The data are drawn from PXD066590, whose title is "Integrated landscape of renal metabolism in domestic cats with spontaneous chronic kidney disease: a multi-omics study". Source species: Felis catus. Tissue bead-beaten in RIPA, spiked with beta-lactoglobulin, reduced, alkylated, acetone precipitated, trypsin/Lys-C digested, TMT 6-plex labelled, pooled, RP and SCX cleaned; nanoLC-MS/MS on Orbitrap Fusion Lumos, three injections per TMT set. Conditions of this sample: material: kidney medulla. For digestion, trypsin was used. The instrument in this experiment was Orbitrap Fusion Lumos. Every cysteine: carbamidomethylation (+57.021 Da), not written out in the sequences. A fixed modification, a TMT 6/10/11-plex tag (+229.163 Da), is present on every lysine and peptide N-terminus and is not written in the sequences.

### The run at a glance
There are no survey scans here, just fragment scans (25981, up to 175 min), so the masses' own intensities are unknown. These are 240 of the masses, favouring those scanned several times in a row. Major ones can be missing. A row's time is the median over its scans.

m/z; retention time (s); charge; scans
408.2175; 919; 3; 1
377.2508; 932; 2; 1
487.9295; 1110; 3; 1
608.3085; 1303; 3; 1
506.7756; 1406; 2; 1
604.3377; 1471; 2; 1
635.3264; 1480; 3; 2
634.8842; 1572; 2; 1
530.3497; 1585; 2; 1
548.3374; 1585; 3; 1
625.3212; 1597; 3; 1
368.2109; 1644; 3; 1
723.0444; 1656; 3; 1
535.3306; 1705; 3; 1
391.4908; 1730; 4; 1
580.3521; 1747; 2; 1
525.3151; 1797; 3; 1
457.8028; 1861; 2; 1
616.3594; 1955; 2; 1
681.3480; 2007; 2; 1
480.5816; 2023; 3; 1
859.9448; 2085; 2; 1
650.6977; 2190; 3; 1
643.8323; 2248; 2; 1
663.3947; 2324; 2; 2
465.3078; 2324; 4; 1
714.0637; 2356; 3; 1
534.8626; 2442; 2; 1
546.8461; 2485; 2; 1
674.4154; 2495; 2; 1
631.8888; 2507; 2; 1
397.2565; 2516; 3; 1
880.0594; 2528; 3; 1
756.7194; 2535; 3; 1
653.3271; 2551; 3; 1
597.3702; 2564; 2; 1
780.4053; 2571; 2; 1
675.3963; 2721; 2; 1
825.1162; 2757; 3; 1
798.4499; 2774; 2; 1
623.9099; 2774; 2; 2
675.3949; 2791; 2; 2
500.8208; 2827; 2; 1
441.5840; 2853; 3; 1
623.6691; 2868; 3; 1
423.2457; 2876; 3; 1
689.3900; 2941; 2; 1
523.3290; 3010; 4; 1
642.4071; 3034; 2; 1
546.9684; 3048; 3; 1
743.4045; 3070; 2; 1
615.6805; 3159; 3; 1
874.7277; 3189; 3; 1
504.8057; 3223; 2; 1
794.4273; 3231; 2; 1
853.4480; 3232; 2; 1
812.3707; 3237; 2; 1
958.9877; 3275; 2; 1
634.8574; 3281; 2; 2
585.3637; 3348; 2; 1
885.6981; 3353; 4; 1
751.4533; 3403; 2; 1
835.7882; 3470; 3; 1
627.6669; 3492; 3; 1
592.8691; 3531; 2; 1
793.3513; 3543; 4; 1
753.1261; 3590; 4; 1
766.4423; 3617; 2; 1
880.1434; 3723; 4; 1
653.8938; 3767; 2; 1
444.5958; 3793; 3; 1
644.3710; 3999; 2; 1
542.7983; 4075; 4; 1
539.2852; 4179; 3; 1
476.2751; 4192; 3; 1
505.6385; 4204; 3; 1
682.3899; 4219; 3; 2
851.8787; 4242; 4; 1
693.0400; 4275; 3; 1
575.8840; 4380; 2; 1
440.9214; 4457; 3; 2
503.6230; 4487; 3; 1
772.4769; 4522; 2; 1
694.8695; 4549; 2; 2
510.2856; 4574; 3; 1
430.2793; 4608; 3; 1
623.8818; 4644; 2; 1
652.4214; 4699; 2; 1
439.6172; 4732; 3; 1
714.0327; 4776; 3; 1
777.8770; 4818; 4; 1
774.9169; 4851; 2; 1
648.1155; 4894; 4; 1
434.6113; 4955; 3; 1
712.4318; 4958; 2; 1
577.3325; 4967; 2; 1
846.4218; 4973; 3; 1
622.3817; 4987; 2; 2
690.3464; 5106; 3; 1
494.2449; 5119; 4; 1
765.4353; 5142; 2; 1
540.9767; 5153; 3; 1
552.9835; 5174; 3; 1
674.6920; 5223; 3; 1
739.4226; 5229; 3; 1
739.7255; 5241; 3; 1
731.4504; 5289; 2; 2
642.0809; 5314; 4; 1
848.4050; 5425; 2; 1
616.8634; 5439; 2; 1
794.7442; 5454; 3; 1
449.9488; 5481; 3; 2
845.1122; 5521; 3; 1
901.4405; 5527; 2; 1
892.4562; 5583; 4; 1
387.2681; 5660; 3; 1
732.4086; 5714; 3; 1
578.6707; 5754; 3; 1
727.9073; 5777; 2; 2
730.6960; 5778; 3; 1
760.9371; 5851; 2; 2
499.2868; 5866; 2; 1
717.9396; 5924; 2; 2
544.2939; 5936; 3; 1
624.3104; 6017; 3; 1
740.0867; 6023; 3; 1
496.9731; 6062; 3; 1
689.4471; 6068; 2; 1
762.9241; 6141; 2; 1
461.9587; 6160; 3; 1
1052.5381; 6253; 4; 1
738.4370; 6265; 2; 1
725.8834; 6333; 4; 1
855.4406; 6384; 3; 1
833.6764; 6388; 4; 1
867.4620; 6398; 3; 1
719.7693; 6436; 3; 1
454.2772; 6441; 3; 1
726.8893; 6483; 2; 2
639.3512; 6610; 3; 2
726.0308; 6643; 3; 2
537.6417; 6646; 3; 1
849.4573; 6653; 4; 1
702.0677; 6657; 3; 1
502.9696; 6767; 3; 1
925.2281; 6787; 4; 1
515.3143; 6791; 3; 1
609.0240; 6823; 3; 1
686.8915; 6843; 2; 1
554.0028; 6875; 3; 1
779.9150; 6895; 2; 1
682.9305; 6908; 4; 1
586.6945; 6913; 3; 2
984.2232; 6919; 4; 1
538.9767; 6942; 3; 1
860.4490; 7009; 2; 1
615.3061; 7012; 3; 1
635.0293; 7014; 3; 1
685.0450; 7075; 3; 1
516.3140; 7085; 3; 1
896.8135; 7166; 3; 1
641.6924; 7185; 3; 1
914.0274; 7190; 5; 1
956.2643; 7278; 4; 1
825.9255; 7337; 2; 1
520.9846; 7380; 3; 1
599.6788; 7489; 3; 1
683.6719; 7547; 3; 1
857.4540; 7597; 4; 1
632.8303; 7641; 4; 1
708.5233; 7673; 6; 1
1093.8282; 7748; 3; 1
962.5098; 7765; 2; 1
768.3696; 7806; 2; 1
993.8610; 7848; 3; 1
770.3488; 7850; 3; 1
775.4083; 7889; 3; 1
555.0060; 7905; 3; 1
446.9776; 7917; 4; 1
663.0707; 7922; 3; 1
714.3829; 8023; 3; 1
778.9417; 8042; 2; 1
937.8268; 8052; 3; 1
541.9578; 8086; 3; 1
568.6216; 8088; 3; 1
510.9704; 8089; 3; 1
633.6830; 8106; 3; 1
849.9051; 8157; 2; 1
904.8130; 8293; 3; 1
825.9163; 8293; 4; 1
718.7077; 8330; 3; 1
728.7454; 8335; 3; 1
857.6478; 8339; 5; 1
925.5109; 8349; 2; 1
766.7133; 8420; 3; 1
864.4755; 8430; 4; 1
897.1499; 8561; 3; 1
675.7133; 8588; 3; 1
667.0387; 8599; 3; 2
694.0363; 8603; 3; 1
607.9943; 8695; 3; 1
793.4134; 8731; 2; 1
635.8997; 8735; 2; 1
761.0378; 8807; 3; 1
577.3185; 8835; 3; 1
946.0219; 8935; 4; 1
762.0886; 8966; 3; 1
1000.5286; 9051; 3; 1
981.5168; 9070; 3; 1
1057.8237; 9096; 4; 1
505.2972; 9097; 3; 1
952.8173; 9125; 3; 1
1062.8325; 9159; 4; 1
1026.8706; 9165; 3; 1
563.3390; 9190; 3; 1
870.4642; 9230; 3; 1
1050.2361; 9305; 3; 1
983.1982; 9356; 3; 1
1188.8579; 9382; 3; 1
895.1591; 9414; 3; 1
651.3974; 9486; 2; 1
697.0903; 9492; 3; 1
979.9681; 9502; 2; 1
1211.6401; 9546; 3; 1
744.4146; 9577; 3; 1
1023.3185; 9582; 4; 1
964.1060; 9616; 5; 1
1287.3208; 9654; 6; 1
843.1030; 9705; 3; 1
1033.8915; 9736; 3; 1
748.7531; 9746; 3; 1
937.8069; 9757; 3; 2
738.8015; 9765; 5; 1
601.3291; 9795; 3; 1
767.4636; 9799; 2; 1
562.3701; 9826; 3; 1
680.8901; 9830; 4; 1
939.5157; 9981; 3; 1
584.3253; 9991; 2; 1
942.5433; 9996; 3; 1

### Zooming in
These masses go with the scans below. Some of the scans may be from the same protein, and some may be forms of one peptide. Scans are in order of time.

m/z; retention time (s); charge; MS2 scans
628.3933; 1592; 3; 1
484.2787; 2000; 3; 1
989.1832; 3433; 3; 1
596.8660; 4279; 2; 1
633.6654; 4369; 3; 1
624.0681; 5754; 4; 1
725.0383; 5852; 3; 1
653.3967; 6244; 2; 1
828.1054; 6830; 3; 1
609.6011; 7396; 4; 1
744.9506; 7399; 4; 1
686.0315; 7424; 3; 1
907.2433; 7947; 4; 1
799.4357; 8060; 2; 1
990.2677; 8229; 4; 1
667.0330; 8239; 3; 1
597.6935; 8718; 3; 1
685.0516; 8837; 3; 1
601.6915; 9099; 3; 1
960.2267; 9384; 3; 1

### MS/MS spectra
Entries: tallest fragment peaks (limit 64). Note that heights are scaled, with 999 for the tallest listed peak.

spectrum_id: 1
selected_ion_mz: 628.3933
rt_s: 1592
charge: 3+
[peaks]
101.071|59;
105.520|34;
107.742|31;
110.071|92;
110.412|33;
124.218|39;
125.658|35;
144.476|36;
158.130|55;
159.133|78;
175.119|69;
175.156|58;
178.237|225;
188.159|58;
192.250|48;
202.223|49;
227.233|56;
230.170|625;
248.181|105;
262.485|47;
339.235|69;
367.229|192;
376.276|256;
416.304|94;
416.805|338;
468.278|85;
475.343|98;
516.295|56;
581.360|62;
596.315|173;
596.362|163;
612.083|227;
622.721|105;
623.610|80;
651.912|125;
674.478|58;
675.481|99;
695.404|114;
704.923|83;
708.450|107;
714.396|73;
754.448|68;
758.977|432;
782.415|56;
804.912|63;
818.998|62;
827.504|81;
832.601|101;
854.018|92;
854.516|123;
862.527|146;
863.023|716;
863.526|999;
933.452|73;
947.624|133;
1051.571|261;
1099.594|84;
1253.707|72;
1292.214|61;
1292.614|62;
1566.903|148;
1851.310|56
Peak assignments: 376.276 y1 +K | 475.343 y2 +V | 832.601 y3 +K | 416.805 y3²⁺ | 947.624 y4 +D | 651.912 y7²⁺ +NQI | 708.450 y8²⁺ +L | 758.977 y9²⁺ +T | 367.229 b1 +H | 468.278 b2 +T | 581.360 b3 +L | 695.404 b4 +N | 1051.571 b7 +QID | 704.923 b8²⁺ +K | 754.448 b9²⁺ +V | 339.235 a1 | 622.721 p-NH3³⁺ | 101.071 immonium Q | 110.071 immonium H | 230.170 tag ion
Peptide matches:
  HTLNQIDKVK: 99%
Source protein: Alpha-2-HS-glycoprotein (AHSG, A0ABI7YYG7)

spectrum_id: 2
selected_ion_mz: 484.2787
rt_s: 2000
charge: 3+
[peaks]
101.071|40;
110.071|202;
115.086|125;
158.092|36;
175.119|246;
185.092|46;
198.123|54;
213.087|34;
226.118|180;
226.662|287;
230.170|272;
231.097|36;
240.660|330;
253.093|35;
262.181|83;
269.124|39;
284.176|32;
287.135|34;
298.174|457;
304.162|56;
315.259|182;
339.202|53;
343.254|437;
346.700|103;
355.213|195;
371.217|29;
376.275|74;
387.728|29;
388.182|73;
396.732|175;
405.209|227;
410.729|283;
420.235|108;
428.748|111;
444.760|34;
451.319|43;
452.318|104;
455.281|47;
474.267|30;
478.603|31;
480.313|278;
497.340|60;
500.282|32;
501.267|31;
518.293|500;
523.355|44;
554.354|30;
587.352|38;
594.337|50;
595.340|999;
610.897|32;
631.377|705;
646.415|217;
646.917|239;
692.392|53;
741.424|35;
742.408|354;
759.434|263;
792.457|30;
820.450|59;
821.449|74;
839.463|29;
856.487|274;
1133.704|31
Peak assignments: 175.119 y1 +R | 304.162 y2 +E | 405.209 y3 +T | 518.293 y4 +L | 631.377 y5 +L | 759.434 y6 +Q | 856.487 y7 +P | 428.748 y7²⁺ | 343.254 b1 +I | 480.313 b2 +H | 240.660 b2²⁺ | 595.340 b3 +D | 298.174 b3²⁺ | 692.392 b4 +P | 346.700 b4²⁺ | 820.450 b5 +Q | 410.729 b5²⁺ | 158.092 y1-NH3 | 287.135 y2-NH3 | 388.182 y3-NH3 | 500.282 y4-H2O | 501.267 y4-NH3 | 741.424 y6-H2O | 742.408 y6-NH3 | 371.217 y6-H2O²⁺ | 839.463 y7-NH3 | 420.235 y7-NH3²⁺ | 315.259 a1 | 452.318 a2 | 792.457 a5 | 478.603 p-NH3³⁺ | 185.092 int. DP-CO | 198.123 int. PQ-CO | 213.087 int. DP | 226.118 int. PQ | 231.097 int. TE | 253.093 int. HD | 339.202 int. PQL | 101.071 immonium Q | 110.071 immonium H | 230.170 tag ion
Peptide matches:
  IHDPQLLTER: 99%
Source protein: Aspartate--tRNA ligase, cytoplasmic (DARS1, A0ABI7YHC1)

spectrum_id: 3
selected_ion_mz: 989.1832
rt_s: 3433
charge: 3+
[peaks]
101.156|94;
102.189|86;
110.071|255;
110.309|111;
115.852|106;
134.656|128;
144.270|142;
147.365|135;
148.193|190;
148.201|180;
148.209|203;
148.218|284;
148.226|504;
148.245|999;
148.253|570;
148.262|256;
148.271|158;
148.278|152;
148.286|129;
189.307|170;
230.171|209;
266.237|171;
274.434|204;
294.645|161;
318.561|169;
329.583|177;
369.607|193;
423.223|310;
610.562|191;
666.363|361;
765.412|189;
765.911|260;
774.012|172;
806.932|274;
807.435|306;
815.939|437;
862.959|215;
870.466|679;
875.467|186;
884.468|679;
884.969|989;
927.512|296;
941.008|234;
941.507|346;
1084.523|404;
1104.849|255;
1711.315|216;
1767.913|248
Peak assignments: 1084.523 y11 | 666.363 b9²⁺ | 765.412 b11²⁺ +PT | 815.939 b12²⁺ +T | 1767.913 b13 +H | 884.468 b13²⁺ | 941.008 b14²⁺ +I | 806.932 b12-H2O²⁺ | 807.435 b12-NH3²⁺ | 875.467 b13-H2O²⁺ | 423.223 int. PPLD | 110.071 immonium H | 230.171 tag ion | 765.911 b11²⁺ M+1 | 884.969 b13²⁺ M+1 | 941.507 b14²⁺ M+1
Peptide matches:
  GSEKPSTGEPTTHIPPLDSQGANSV via the M+1 peak: 60%
Source protein: Protein phosphatase 1 regulatory subunit 1A (PPP1R1A, A0ABI8A379), if the peptide is right

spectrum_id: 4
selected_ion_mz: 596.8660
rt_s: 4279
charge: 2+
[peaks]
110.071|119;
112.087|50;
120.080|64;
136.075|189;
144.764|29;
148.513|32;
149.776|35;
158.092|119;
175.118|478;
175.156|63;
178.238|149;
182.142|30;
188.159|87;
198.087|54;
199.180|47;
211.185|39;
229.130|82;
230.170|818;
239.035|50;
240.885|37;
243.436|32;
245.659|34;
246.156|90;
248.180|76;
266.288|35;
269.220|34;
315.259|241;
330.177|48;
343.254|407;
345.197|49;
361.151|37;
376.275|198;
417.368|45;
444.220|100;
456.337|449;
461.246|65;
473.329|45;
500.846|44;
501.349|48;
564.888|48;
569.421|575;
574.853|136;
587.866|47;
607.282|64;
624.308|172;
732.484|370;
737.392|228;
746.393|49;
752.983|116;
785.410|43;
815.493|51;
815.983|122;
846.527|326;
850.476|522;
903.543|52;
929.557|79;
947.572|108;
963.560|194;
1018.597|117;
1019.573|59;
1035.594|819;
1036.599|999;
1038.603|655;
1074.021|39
Peak assignments: 175.118 y1 +R | 246.156 y2 +A | 461.246 y4 +NT | 624.308 y5 +Y | 737.392 y6 +I | 850.476 y7 +L | 343.254 b1 +L | 456.337 b2 +L | 569.421 b3 +I | 732.484 b4 +Y | 846.527 b5 +N | 947.572 b6 +T | 158.092 y1-NH3 | 229.130 y2-NH3 | 330.177 y3-NH3 | 444.220 y4-NH3 | 607.282 y5-NH3 | 929.557 b6-H2O | 315.259 a1 | 112.087 immonium R-NH3 | 136.075 immonium Y | 230.170 tag ion
Peptide matches:
  LLIYNTAR: 99%
Source protein: Short/branched chain specific acyl-CoA dehydrogenase, mitochondrial (ACADSB, A0ABI7X857)

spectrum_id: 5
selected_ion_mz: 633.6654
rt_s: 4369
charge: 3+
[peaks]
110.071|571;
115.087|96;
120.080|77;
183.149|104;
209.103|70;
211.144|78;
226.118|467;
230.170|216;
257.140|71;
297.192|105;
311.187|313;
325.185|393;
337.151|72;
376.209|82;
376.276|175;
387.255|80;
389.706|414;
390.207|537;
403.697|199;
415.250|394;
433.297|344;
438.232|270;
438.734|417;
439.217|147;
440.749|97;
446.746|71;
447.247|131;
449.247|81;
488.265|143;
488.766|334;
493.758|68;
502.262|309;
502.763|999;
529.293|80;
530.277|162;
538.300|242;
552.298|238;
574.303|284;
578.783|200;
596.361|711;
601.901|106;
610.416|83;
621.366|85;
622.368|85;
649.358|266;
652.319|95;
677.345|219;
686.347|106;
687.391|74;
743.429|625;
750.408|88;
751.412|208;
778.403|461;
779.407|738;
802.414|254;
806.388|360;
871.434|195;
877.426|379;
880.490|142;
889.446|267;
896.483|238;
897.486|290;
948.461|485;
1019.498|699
Peak assignments: 376.276 y1 +K | 433.297 y2 +G | 596.361 y3 +Y | 743.429 y4 +F | 880.490 y5 +H | 440.749 y5²⁺ | 530.277 b3 +GEN | 677.345 b4 +F | 806.388 b5 +E | 877.426 b6 +A | 948.461 b7 +A | 1019.498 b8 +A | 578.783 b9²⁺ +H | 652.319 b10²⁺ +F | 110.071 immonium H | 120.080 immonium F | 230.170 tag ion
Peptide matches:
  GENFEAAAHFYGK: 99%
Source protein: Small glutamine-rich tetratricopeptide repeat-containing protein alpha (SGTA, M3WN94)

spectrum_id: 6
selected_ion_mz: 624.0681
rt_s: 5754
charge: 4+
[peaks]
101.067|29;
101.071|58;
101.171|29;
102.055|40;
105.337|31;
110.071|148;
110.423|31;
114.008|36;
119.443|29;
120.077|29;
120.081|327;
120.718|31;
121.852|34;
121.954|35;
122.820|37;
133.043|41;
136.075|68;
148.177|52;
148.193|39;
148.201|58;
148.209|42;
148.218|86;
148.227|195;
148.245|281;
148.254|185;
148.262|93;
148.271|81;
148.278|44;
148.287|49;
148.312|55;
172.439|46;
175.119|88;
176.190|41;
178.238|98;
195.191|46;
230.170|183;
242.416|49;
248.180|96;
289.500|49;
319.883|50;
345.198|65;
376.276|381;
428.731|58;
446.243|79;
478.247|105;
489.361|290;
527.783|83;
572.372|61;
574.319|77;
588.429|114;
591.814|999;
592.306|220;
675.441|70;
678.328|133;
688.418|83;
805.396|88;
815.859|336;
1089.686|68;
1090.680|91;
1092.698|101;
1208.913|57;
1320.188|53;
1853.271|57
Peak assignments: 376.276 y1 +K | 489.361 y2 +L | 588.429 y3 +V | 478.247 b6²⁺ | 527.783 b7²⁺ +V | 592.306 b8²⁺ +E | 678.328 b10²⁺ +GD | 815.859 b12²⁺ +CD | 101.071 immonium Q | 102.055 immonium E | 110.071 immonium H | 120.081 immonium F | 133.043 immonium C(cam) | 230.170 tag ion
Peptide matches:
  QLM(+15.99)EHAVEGDCDFQVLK: 99%
Source protein: Alpha-2-HS-glycoprotein (AHSG, A0ABI7YYG7)

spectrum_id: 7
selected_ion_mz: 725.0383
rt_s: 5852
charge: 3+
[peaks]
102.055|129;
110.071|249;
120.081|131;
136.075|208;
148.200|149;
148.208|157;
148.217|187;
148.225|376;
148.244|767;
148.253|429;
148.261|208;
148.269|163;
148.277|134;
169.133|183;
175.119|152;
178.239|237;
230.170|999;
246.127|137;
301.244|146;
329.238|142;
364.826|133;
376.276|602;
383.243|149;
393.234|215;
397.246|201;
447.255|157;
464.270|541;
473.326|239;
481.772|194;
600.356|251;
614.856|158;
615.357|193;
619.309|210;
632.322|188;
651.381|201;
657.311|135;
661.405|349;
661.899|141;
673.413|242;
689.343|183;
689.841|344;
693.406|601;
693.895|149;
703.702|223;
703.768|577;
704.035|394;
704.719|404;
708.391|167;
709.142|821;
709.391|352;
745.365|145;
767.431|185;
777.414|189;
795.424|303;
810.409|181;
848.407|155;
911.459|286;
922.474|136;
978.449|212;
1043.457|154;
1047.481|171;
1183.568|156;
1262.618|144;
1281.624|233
Peak assignments: 175.119 y1 +R | 810.409 y8 | 911.459 y9 +T | 1183.568 y12 +GSQ | 689.343 y14²⁺ +PP | 393.234 b1 +Y | 464.270 b2 +A | 708.391 b4 +PF | 795.424 b5 +S | 1262.618 y13-H2O | 777.414 b5-H2O | 767.431 a5 | 120.081 immonium F | 136.075 immonium Y | 230.170 tag ion | 689.841 y14²⁺ M+1 | 709.391 b4 M+1
Peptide matches:
  YAPFSPPGSQTGSASGLYR via the M+1 peak: 90%
Source protein: Tensin 3 (TNS3, A0ABI7X8N7)

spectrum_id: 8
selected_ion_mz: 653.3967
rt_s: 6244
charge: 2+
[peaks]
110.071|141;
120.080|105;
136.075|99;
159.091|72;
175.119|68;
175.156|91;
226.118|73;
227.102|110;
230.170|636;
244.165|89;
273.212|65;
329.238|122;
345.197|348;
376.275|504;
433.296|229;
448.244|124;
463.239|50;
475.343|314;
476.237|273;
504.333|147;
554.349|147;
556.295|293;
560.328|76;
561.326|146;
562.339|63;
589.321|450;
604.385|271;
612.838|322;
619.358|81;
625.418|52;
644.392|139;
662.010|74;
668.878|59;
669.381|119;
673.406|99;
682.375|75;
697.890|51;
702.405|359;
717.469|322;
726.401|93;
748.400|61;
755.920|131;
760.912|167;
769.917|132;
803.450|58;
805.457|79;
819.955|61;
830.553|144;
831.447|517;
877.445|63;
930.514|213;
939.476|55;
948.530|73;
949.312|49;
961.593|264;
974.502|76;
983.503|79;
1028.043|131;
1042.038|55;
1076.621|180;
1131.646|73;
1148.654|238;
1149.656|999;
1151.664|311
Peak assignments: 376.275 y1 +K | 475.343 y2 +V | 604.385 y3 +E | 717.469 y4 +L | 830.553 y5 +L | 961.593 y6 +M | 345.197 b1 +D | 476.237 b2 +M | 589.321 b3 +L | 702.405 b4 +L | 831.447 b5 +E | 930.514 b6 +V | 448.244 a2 | 561.326 a3 | 803.450 a5 | 644.392 p-H2O²⁺ | 230.170 tag ion
Peptide matches:
  DMLLEVK: 99%
Source protein: hexokinase (HK1, A0ABI7Y7U3)

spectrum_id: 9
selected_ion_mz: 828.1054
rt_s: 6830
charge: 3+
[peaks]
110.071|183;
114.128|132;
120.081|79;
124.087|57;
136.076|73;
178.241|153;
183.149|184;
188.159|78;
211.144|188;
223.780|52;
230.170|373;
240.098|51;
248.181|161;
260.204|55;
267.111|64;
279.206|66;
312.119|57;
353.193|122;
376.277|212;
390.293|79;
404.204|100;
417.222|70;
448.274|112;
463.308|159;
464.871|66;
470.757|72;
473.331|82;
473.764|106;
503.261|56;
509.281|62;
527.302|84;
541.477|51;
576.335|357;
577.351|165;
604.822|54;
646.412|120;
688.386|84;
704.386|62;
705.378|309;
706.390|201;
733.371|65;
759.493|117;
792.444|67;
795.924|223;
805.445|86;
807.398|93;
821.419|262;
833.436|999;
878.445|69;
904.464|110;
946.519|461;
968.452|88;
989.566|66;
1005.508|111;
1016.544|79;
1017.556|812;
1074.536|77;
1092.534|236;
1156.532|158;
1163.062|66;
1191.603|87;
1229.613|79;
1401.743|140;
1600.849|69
Peak assignments: 376.277 y1 +K | 463.308 y2 +S | 577.351 y3 +N | 706.390 y4 +E | 821.419 y5 +D | 968.452 y6 +M(+15.99) | 1156.532 y8 +ST | 733.371 y11²⁺ +PLV | 448.274 b2 +FA | 576.335 b3 +Q | 705.378 b4 +E | 833.436 b5 +Q | 946.519 b6 +I | 1017.556 b7 +A | 688.386 y4-H2O | 1005.508 y7-CH4SO | 1092.534 y8-CH4SO | 1191.603 y9-CH4SO | 1401.743 y11-CH4SO | 805.445 a5 | 989.566 a7 | 183.149 int. PL-CO | 211.144 int. PL | 120.081 immonium F | 230.170 tag ion
Peptide matches:
  FAQEQIAPLVSTM(+15.99)DENSK: 99%
Source protein: Short/branched chain specific acyl-CoA dehydrogenase, mitochondrial (ACADSB, A0ABI7X857)

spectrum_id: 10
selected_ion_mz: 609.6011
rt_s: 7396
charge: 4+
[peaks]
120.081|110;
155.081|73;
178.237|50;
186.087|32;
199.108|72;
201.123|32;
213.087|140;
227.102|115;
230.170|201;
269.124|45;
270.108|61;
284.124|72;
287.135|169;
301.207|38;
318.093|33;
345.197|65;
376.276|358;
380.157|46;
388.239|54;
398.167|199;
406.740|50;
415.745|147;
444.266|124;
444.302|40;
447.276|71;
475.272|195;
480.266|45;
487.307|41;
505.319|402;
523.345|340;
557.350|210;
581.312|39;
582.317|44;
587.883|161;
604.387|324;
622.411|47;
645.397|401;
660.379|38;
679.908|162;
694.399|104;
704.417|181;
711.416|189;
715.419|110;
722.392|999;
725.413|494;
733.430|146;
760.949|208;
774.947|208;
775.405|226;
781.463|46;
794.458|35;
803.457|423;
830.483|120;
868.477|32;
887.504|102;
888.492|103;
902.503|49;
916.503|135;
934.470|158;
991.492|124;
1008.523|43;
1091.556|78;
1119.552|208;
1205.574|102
Peak assignments: 376.276 y1 +K | 505.319 y2 +E | 604.387 y3 +V | 733.430 y4 +E | 830.483 y5 +P | 415.745 y5²⁺ | 887.504 y6 +G | 345.197 b1 +D | 444.266 b2 +V | 557.350 b3 +L | 704.417 b4 +F | 587.883 b6²⁺ +LK | 645.397 b7²⁺ +D | 725.413 b8²⁺ +C | 774.947 b9²⁺ +V | 803.457 b10²⁺ +G | 916.503 b12²⁺ +PE | 487.307 y2-H2O | 715.419 y4-H2O | 406.740 y5-H2O²⁺ | 794.458 b10-H2O²⁺ | 155.081 int. GP | 199.108 int. PE-CO | 227.102 int. PE | 284.124 int. GPE | 120.081 immonium F | 230.170 tag ion
Peptide matches:
  DVLFLKDCVGPEVEK: 99%
Source protein: Phosphoglycerate kinase (PGK1, A0ABI7VS79)

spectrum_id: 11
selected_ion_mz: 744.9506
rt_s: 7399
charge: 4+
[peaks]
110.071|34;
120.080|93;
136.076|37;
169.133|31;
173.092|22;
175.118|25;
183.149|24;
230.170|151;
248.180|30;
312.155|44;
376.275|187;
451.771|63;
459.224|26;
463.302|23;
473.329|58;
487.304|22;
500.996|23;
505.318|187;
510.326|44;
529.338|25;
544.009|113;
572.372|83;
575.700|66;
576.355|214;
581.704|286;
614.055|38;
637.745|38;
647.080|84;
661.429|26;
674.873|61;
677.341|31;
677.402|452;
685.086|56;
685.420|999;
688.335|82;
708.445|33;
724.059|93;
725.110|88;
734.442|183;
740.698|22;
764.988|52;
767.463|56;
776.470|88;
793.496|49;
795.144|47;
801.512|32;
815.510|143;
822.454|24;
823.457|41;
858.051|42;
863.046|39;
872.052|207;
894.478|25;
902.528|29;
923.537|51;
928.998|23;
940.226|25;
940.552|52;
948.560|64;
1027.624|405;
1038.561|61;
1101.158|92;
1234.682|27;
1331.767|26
Peak assignments: 376.275 y1 +K | 505.318 y2 +E | 576.355 y3 +A | 677.402 y4 +T | 776.470 y5 +V | 923.537 y6 +F | 1038.561 y7 +D | 1234.682 y9 +PV | 902.528 b4 | 451.771 b4²⁺ | 708.445 b7²⁺ +GVK | 764.988 b8²⁺ +I | 510.326 b8³⁺ | 815.510 b9²⁺ +T | 544.009 b9³⁺ | 872.052 b10²⁺ +L | 581.704 b10³⁺ | 614.055 b11³⁺ +P | 647.080 b12³⁺ +V | 1027.624 b13²⁺ +D | 685.420 b13³⁺ | 1101.158 b14²⁺ +F | 734.442 b14³⁺ | 767.463 b15³⁺ +V | 487.304 y2-H2O | 863.046 b10-H2O²⁺ | 740.698 p-NH3⁴⁺ | 173.092 int. TA | 312.155 int. PVD | 459.224 int. PVDF | 120.080 immonium F | 230.170 tag ion
Peptide matches:
  AEKN(+0.98)GVKITLPVDFVTAEK: 95%
Source protein: Phosphoglycerate kinase (PGK1, A0ABI7VS79)

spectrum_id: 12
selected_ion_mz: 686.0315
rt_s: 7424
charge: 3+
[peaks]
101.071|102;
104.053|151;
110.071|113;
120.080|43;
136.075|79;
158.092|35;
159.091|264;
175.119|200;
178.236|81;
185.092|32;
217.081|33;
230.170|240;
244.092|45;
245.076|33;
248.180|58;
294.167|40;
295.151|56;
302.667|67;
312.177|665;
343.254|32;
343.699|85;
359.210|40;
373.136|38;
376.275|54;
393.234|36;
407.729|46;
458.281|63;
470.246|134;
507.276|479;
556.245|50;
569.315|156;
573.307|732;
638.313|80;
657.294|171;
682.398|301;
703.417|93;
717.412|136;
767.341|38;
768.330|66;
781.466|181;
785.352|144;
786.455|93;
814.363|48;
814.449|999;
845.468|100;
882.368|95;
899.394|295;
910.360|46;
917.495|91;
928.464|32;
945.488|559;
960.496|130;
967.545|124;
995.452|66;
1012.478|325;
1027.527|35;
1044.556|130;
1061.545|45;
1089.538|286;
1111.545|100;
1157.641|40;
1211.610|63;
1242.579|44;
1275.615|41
Peak assignments: 175.119 y1 +R | 312.177 y2 +H | 470.246 y4 +SA | 569.315 y5 +V | 682.398 y6 +L | 781.466 y7 +V | 967.545 y8 +W | 1211.610 y10 +DE | 393.234 b1 +Y | 507.276 b2 +N | 717.412 b4 +PL | 845.468 b5 +Q | 960.496 b6 +D | 1089.538 b7 +E | 1275.615 b8 +W | 158.092 y1-NH3 | 294.167 y2-H2O | 295.151 y2-NH3 | 1061.545 a7 | 373.136 int. QDE | 101.071 immonium Q | 110.071 immonium H | 136.075 immonium Y | 159.091 immonium W | 230.170 tag ion
Peptide matches:
  YNPLQDEWVLVSAHR: 99%
Source protein: UDP-glucose--hexose-1-phosphate uridylyltransferase (GALT, A0ABI7XJB3)
Likely also present: IDDLQMVLNQTEDHR [z=3] - 458.281 b2 | 556.245 y4 | 573.307 b3 | 657.294 y5 | 785.352 y6 | 814.449 b5 | 899.394 y7 | 945.488 b6 | 1012.478 y8 | 1044.556 b7 | 1111.545 y9 | 1157.641 b8 | 1242.579 y10

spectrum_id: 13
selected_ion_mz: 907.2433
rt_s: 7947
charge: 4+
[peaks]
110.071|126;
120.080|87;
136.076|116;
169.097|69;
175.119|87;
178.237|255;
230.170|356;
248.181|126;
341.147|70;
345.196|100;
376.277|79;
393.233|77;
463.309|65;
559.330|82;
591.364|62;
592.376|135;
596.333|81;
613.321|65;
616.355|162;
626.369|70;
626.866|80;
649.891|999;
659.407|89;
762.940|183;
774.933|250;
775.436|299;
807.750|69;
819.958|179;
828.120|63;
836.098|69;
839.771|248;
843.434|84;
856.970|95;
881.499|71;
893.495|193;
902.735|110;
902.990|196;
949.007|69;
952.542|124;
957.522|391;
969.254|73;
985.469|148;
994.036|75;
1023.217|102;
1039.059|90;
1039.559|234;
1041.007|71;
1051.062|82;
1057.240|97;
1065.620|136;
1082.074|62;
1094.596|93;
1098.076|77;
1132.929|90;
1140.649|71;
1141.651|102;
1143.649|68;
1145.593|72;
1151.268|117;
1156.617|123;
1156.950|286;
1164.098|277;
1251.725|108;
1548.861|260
Peak assignments: 175.119 y1 +R | 881.499 y5 | 952.542 y6 +A | 1065.620 y7 +L | 1251.725 y9 +SV | 626.369 y9²⁺ | 1548.861 y12 +PAE | 774.933 y12²⁺ | 994.036 y15²⁺ +FQY | 1051.062 y16²⁺ +N | 1164.098 y18²⁺ +PE | 345.196 b1 +D | 559.330 b3 +IT | 616.355 b4 +G | 592.376 b7²⁺ +PLK | 649.891 b8²⁺ +D | 762.940 b10²⁺ +PE | 819.958 b11²⁺ +N | 893.495 b12²⁺ +F | 957.522 b13²⁺ +Q | 1039.059 b14²⁺ +Y | 949.007 b13-NH3²⁺ | 902.735 p-NH3⁴⁺ | 169.097 int. PA | 341.147 int. PEN | 120.080 immonium F | 136.076 immonium Y | 230.170 tag ion | 626.866 y9²⁺ M+1 | 775.436 y12²⁺ M+1 | 902.990 p-NH3⁴⁺ M+1 | 1039.559 b14²⁺ M+1
Peptide matches:
  DITGPLKDPENFQYPAESVLAYKEGR via the M+1 peak: 99%
Source protein: NAD(P)H dehydrogenase [quinone] 1 (NQO1, A0ABI7WB18)

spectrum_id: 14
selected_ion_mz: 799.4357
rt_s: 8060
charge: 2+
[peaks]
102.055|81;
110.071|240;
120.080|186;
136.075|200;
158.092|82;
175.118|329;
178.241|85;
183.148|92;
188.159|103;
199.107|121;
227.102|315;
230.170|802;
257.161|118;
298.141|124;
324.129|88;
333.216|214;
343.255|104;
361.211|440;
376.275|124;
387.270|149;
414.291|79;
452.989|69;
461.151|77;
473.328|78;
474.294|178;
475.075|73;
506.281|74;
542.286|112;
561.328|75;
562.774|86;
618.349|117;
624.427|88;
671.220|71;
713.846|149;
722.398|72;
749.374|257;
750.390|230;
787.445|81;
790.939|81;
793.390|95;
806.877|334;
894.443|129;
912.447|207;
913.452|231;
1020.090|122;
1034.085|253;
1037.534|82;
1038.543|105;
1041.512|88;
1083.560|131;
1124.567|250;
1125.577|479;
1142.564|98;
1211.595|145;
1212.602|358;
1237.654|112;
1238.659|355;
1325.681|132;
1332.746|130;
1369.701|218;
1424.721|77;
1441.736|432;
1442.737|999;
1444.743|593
Peak assignments: 175.118 y1 +R | 387.270 y3 +IV | 1037.534 y9 | 1124.567 y10 +S | 1237.654 y11 +I | 361.211 b1 +M | 474.294 b2 +I | 561.328 b3 +S | 618.349 b4 +G | 749.374 b5 +M | 912.447 b6 +Y | 1211.595 b9 +LGE | 158.092 y1-NH3 | 257.161 y2-NH3 | 894.443 b6-H2O | 333.216 a1 | 102.055 immonium E | 136.075 immonium Y | 230.170 tag ion | 913.452 b6 M+1 | 1038.543 y9 M+1
Peptide matches:
  MISGMYLGEIVR: 99%
Source protein: hexokinase (HK1, A0ABI7Y7U3)

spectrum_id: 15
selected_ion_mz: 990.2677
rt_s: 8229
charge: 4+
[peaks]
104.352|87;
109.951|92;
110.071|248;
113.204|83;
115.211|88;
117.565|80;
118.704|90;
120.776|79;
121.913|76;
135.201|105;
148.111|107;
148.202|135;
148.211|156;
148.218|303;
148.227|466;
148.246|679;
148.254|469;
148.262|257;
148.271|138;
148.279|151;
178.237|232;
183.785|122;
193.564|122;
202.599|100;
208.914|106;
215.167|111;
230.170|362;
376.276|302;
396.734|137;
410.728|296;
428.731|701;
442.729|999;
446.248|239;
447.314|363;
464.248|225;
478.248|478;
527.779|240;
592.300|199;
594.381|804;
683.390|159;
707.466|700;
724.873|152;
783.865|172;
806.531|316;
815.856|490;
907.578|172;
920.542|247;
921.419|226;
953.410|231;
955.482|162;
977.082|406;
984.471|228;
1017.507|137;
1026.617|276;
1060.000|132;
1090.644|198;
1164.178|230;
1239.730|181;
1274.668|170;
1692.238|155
Peak assignments: 376.276 y1 +K | 447.314 y2 +A | 594.381 y3 +F | 707.466 y4 +L | 806.531 y5 +V | 907.578 y6 +T | 1239.730 y9 +GQF | 920.542 y12²⁺ +KQD | 977.082 y13²⁺ +L | 1026.617 y14²⁺ +V | 1090.644 y15²⁺ +Q | 1164.178 y16²⁺ +F | 442.729 b5²⁺ | 955.482 b6 +A | 478.248 b6²⁺ | 527.779 b7²⁺ +V | 592.300 b8²⁺ +E | 815.856 b12²⁺ | 953.410 b14²⁺ +FQ | 1017.507 b22³⁺ | 683.390 b4-CH4SO | 110.071 immonium H | 230.170 tag ion
Peptide matches:
  QLM(+15.99)EHAVEGDCDFQVLKQDGQFTVLFAK via the M+1 peak: 99%
Source protein: Alpha-2-HS-glycoprotein (AHSG, A0ABI7YYG7)

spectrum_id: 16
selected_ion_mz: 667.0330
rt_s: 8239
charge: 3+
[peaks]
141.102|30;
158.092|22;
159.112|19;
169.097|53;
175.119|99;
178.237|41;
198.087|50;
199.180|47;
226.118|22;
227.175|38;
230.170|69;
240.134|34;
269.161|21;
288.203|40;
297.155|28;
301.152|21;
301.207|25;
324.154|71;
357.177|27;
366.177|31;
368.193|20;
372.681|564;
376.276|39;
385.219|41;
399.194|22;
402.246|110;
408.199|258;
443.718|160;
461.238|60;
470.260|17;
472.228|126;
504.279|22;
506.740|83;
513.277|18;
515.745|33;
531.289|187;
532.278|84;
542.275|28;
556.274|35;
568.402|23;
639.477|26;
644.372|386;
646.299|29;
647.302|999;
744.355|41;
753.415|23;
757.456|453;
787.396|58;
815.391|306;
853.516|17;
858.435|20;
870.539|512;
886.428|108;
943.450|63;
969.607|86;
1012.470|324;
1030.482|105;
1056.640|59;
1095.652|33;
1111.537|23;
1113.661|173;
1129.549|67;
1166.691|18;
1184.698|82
Peak assignments: 175.119 y1 +R | 288.203 y2 +L | 402.246 y3 +N | 531.289 y4 +E | 644.372 y5 +L | 757.456 y6 +L | 870.539 y7 +I | 969.607 y8 +V | 1056.640 y9 +S | 1113.661 y10 +G | 1184.698 y11 +A | 301.207 b1 +A | 461.238 b2 +C | 532.278 b3 +A | 647.302 b4 +D | 744.355 b5 +P | 815.391 b6 +A | 886.428 b7 +A | 943.450 b8 +G | 1030.482 b9 +S | 1129.549 b10 +V | 158.092 y1-NH3 | 385.219 y3-NH3 | 513.277 y4-H2O | 853.516 y7-NH3 | 1095.652 y10-H2O | 1166.691 y11-H2O | 1012.470 b9-H2O | 1111.537 b10-H2O | 504.279 a3 | 787.396 a6 | 858.435 a7 | 141.102 int. PA-CO | 169.097 int. PA | 199.180 int. IL-CO | 227.175 int. IL | 240.134 int. PAA | 297.155 int. PAAG | 357.177 int. LEN | 470.260 int. LLEN | 230.170 tag ion
Peptide matches:
  ACADPAAGSVILLENLR: 99%
Source protein: Phosphoglycerate kinase (PGK1, A0ABI7VS79)

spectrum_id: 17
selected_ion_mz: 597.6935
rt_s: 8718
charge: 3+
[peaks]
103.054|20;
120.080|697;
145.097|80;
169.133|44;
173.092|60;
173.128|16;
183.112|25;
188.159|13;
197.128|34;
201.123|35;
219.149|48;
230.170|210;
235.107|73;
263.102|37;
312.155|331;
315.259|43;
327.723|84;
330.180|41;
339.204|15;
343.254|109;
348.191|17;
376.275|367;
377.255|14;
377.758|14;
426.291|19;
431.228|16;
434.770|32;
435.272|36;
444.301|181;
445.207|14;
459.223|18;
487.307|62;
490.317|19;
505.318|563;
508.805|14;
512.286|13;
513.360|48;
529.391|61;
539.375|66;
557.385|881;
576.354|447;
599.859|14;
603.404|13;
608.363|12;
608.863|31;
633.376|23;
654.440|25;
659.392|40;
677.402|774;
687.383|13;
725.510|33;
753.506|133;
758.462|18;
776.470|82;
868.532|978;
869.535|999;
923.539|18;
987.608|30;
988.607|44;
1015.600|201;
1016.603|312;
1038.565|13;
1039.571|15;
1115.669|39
Against scan 11, the neutral mass is about 1185.71 Da lighter. Recurring here: scan 11's y1, y2, y3, y4, y5, y6 and y7.
Peak assignments: 376.275 y1 +K | 505.318 y2 +E | 576.354 y3 +A | 677.402 y4 +T | 339.204 y4²⁺ | 776.470 y5 +V | 923.539 y6 +F | 1038.565 y7 +D | 343.254 b1 +I | 444.301 b2 +T | 557.385 b3 +L | 654.440 b4 +P | 753.506 b5 +V | 868.532 b6 +D | 1015.600 b7 +F | 487.307 y2-H2O | 659.392 y4-H2O | 758.462 y5-H2O | 426.291 b2-H2O | 539.375 b3-H2O | 315.259 a1 | 529.391 a3 | 725.510 a5 | 987.608 a7 | 145.097 int. TA-CO | 169.133 int. PV-CO | 173.092 int. TA | 173.128 int. VT-CO | 183.112 int. VT-H2O | 197.128 int. PV | 201.123 int. VT | 235.107 int. DF-CO | 263.102 int. DF | 312.155 int. PVD | 330.180 int. FVT-H2O | 348.191 int. FVT | 459.223 int. PVDF | 120.080 immonium F | 230.170 tag ion | 869.535 b6 M+1 | 1039.571 y7 M+1
Peptide matches:
  ITLPVDFVTAEK: 99%
Source protein: Phosphoglycerate kinase (PGK1, A0ABI7VS79)

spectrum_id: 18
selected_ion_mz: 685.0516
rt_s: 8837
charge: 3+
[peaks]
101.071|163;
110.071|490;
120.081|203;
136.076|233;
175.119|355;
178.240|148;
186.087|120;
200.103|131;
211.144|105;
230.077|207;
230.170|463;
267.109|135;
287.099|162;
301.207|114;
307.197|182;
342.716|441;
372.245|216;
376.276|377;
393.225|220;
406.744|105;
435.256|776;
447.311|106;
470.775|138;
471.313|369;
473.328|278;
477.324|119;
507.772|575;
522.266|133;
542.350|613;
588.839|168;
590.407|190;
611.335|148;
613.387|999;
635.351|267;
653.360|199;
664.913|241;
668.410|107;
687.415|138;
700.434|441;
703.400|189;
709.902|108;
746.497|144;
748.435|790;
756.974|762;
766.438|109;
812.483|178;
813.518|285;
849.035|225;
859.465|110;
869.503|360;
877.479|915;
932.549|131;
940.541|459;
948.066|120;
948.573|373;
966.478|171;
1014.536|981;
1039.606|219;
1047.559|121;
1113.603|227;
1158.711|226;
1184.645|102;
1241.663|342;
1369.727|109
Peak assignments: 175.119 y1 +R | 393.225 y3 +FA | 522.266 y4 +E | 635.351 y5 +L | 748.435 y6 +L | 877.479 y7 +E | 1014.536 y8 +H | 507.772 y8²⁺ | 1113.603 y9 +V | 1184.645 y10 +A | 1241.663 y11 +G | 1369.727 y12 +Q | 301.207 b1 +A | 372.245 b2 +A | 471.313 b3 +V | 542.350 b4 +A | 613.387 b5 +A | 812.483 b7 +AQ | 869.503 b8 +G | 940.541 b9 +A | 1039.606 b10 +V | 588.839 b11²⁺ +H | 653.360 b12²⁺ +E | 709.902 b13²⁺ +L | 766.438 b14²⁺ +L | 859.465 y7-H2O | 186.087 int. QG | 200.103 int. AQ | 267.109 int. HE | 101.071 immonium Q | 110.071 immonium H | 120.081 immonium F | 230.170 tag ion
Peptide matches:
  AAVAAAQGAVHELLEFAR: 99%
Source protein: SH3 domain-containing protein (BCAR1, A0ABI7W590)

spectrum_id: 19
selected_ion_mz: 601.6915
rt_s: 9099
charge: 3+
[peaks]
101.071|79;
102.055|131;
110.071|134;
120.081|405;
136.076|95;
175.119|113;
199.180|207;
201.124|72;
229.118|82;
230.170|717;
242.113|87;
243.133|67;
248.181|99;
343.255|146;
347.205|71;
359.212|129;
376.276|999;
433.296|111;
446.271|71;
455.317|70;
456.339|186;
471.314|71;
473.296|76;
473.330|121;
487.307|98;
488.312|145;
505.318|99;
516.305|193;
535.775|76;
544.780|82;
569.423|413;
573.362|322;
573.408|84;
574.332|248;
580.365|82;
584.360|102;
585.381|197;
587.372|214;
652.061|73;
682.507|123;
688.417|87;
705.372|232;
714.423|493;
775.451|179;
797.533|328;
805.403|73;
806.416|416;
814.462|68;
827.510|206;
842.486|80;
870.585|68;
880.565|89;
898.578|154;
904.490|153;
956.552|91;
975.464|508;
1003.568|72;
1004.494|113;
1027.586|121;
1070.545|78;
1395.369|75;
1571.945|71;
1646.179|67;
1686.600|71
Peak assignments: 175.119 y1 +R | 347.205 y3 +TA | 446.271 y4 +V | 574.332 y5 +Q | 705.372 y6 +M | 806.416 y7 +T | 343.255 b1 +L | 456.339 b2 +L | 569.423 b3 +L | 682.507 b4 +L | 797.533 b5 +D | 898.578 b6 +T | 880.565 b6-H2O | 870.585 a6 | 101.071 immonium Q | 230.170 tag ion
Peptide matches:
  LLLLDTVTMQVTAR: 99%
Source protein: Coatomer subunit gamma (COPG1, A0ABI7WWD7)

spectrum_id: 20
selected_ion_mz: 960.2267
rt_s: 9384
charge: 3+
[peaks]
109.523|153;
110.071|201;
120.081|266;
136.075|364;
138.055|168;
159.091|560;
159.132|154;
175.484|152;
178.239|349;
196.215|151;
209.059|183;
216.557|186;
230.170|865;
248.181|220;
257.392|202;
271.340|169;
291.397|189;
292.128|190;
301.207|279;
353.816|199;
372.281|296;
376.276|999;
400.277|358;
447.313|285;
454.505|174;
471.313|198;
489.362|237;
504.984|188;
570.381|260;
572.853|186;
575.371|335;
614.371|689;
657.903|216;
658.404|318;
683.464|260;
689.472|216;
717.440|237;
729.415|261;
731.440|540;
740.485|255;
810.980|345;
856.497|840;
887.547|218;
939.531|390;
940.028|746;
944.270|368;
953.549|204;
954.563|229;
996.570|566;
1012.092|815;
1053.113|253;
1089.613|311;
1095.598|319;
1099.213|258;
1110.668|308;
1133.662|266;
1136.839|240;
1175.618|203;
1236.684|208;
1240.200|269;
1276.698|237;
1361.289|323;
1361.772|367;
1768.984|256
Peak assignments: 376.276 y1 +K | 489.362 y2 +L | 689.472 y4 +VT | 1012.092 y15²⁺ | 1240.200 y19²⁺ | 301.207 b1 +A | 400.277 b2 +V | 614.371 b4 +VD | 856.497 b6 +LE | 953.549 b7 +P | 1236.684 b9 +PW | 1095.598 b17²⁺ | 372.281 a2 | 159.091 immonium W | 230.170 tag ion
Peptide matches:
  AVVDLEPPWILVLREDDVTLK: 90%
Source protein: Ig-like domain-containing protein (FCGR2B, A0ABI7XBL7)

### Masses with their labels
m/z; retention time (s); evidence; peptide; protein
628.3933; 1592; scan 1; HTLNQIDKVK; AHSG
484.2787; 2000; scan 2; IHDPQLLTER; DARS1
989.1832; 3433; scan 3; GSEKPSTGEPTTHIPPLDSQGANSV via the M+1 peak (uncertain); PPP1R1A, if the peptide is right
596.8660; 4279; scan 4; LLIYNTAR; ACADSB
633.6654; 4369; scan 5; GENFEAAAHFYGK; SGTA
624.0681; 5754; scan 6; QLM(+15.99)EHAVEGDCDFQVLK; AHSG
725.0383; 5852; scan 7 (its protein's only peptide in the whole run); YAPFSPPGSQTGSASGLYR via the M+1 peak; TNS3 (rests on one peptide)
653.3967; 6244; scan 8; DMLLEVK; HK1
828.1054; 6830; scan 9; FAQEQIAPLVSTM(+15.99)DENSK; ACADSB
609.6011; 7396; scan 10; DVLFLKDCVGPEVEK; PGK1
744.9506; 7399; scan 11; AEKN(+0.98)GVKITLPVDFVTAEK; PGK1
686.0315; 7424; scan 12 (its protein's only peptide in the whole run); YNPLQDEWVLVSAHR; GALT (rests on one peptide)
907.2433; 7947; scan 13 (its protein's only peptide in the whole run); DITGPLKDPENFQYPAESVLAYKEGR via the M+1 peak; NQO1 (rests on one peptide)
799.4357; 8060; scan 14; MISGMYLGEIVR; HK1
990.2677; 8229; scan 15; QLM(+15.99)EHAVEGDCDFQVLKQDGQFTVLFAK via the M+1 peak; AHSG
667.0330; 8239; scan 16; ACADPAAGSVILLENLR; PGK1
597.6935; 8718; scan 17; ITLPVDFVTAEK; PGK1
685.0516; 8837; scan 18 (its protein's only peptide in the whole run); AAVAAAQGAVHELLEFAR; BCAR1 (rests on one peptide)
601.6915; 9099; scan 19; LLLLDTVTMQVTAR; COPG1
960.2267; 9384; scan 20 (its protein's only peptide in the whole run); AVVDLEPPWILVLREDDVTLK; FCGR2B (rests on one peptide)

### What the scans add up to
- Scans 1, 6 and 15: 3 peptides of Alpha-2-HS-glycoprotein (AHSG, A0ABI7YYG7). These scans cover residues 58-67 and 104-131 of its 361 residues.
- Scans 4 and 9: 2 peptides of Short/branched chain specific acyl-CoA dehydrogenase, mitochondrial (ACADSB, A0ABI7X857). These scans cover residues 107-124 and 384-391 of its 468 residues.
- Scans 8 and 14: 2 peptides of hexokinase (HK1, A0ABI7Y7U3). These scans cover residues 621-627 and 883-894 of its 1056 residues.
- Scans 10, 11, 16 and 17: 4 peptides of Phosphoglycerate kinase (PGK1, A0ABI7VS79). These scans cover residues 92-123 and 273-291 of its 417 residues.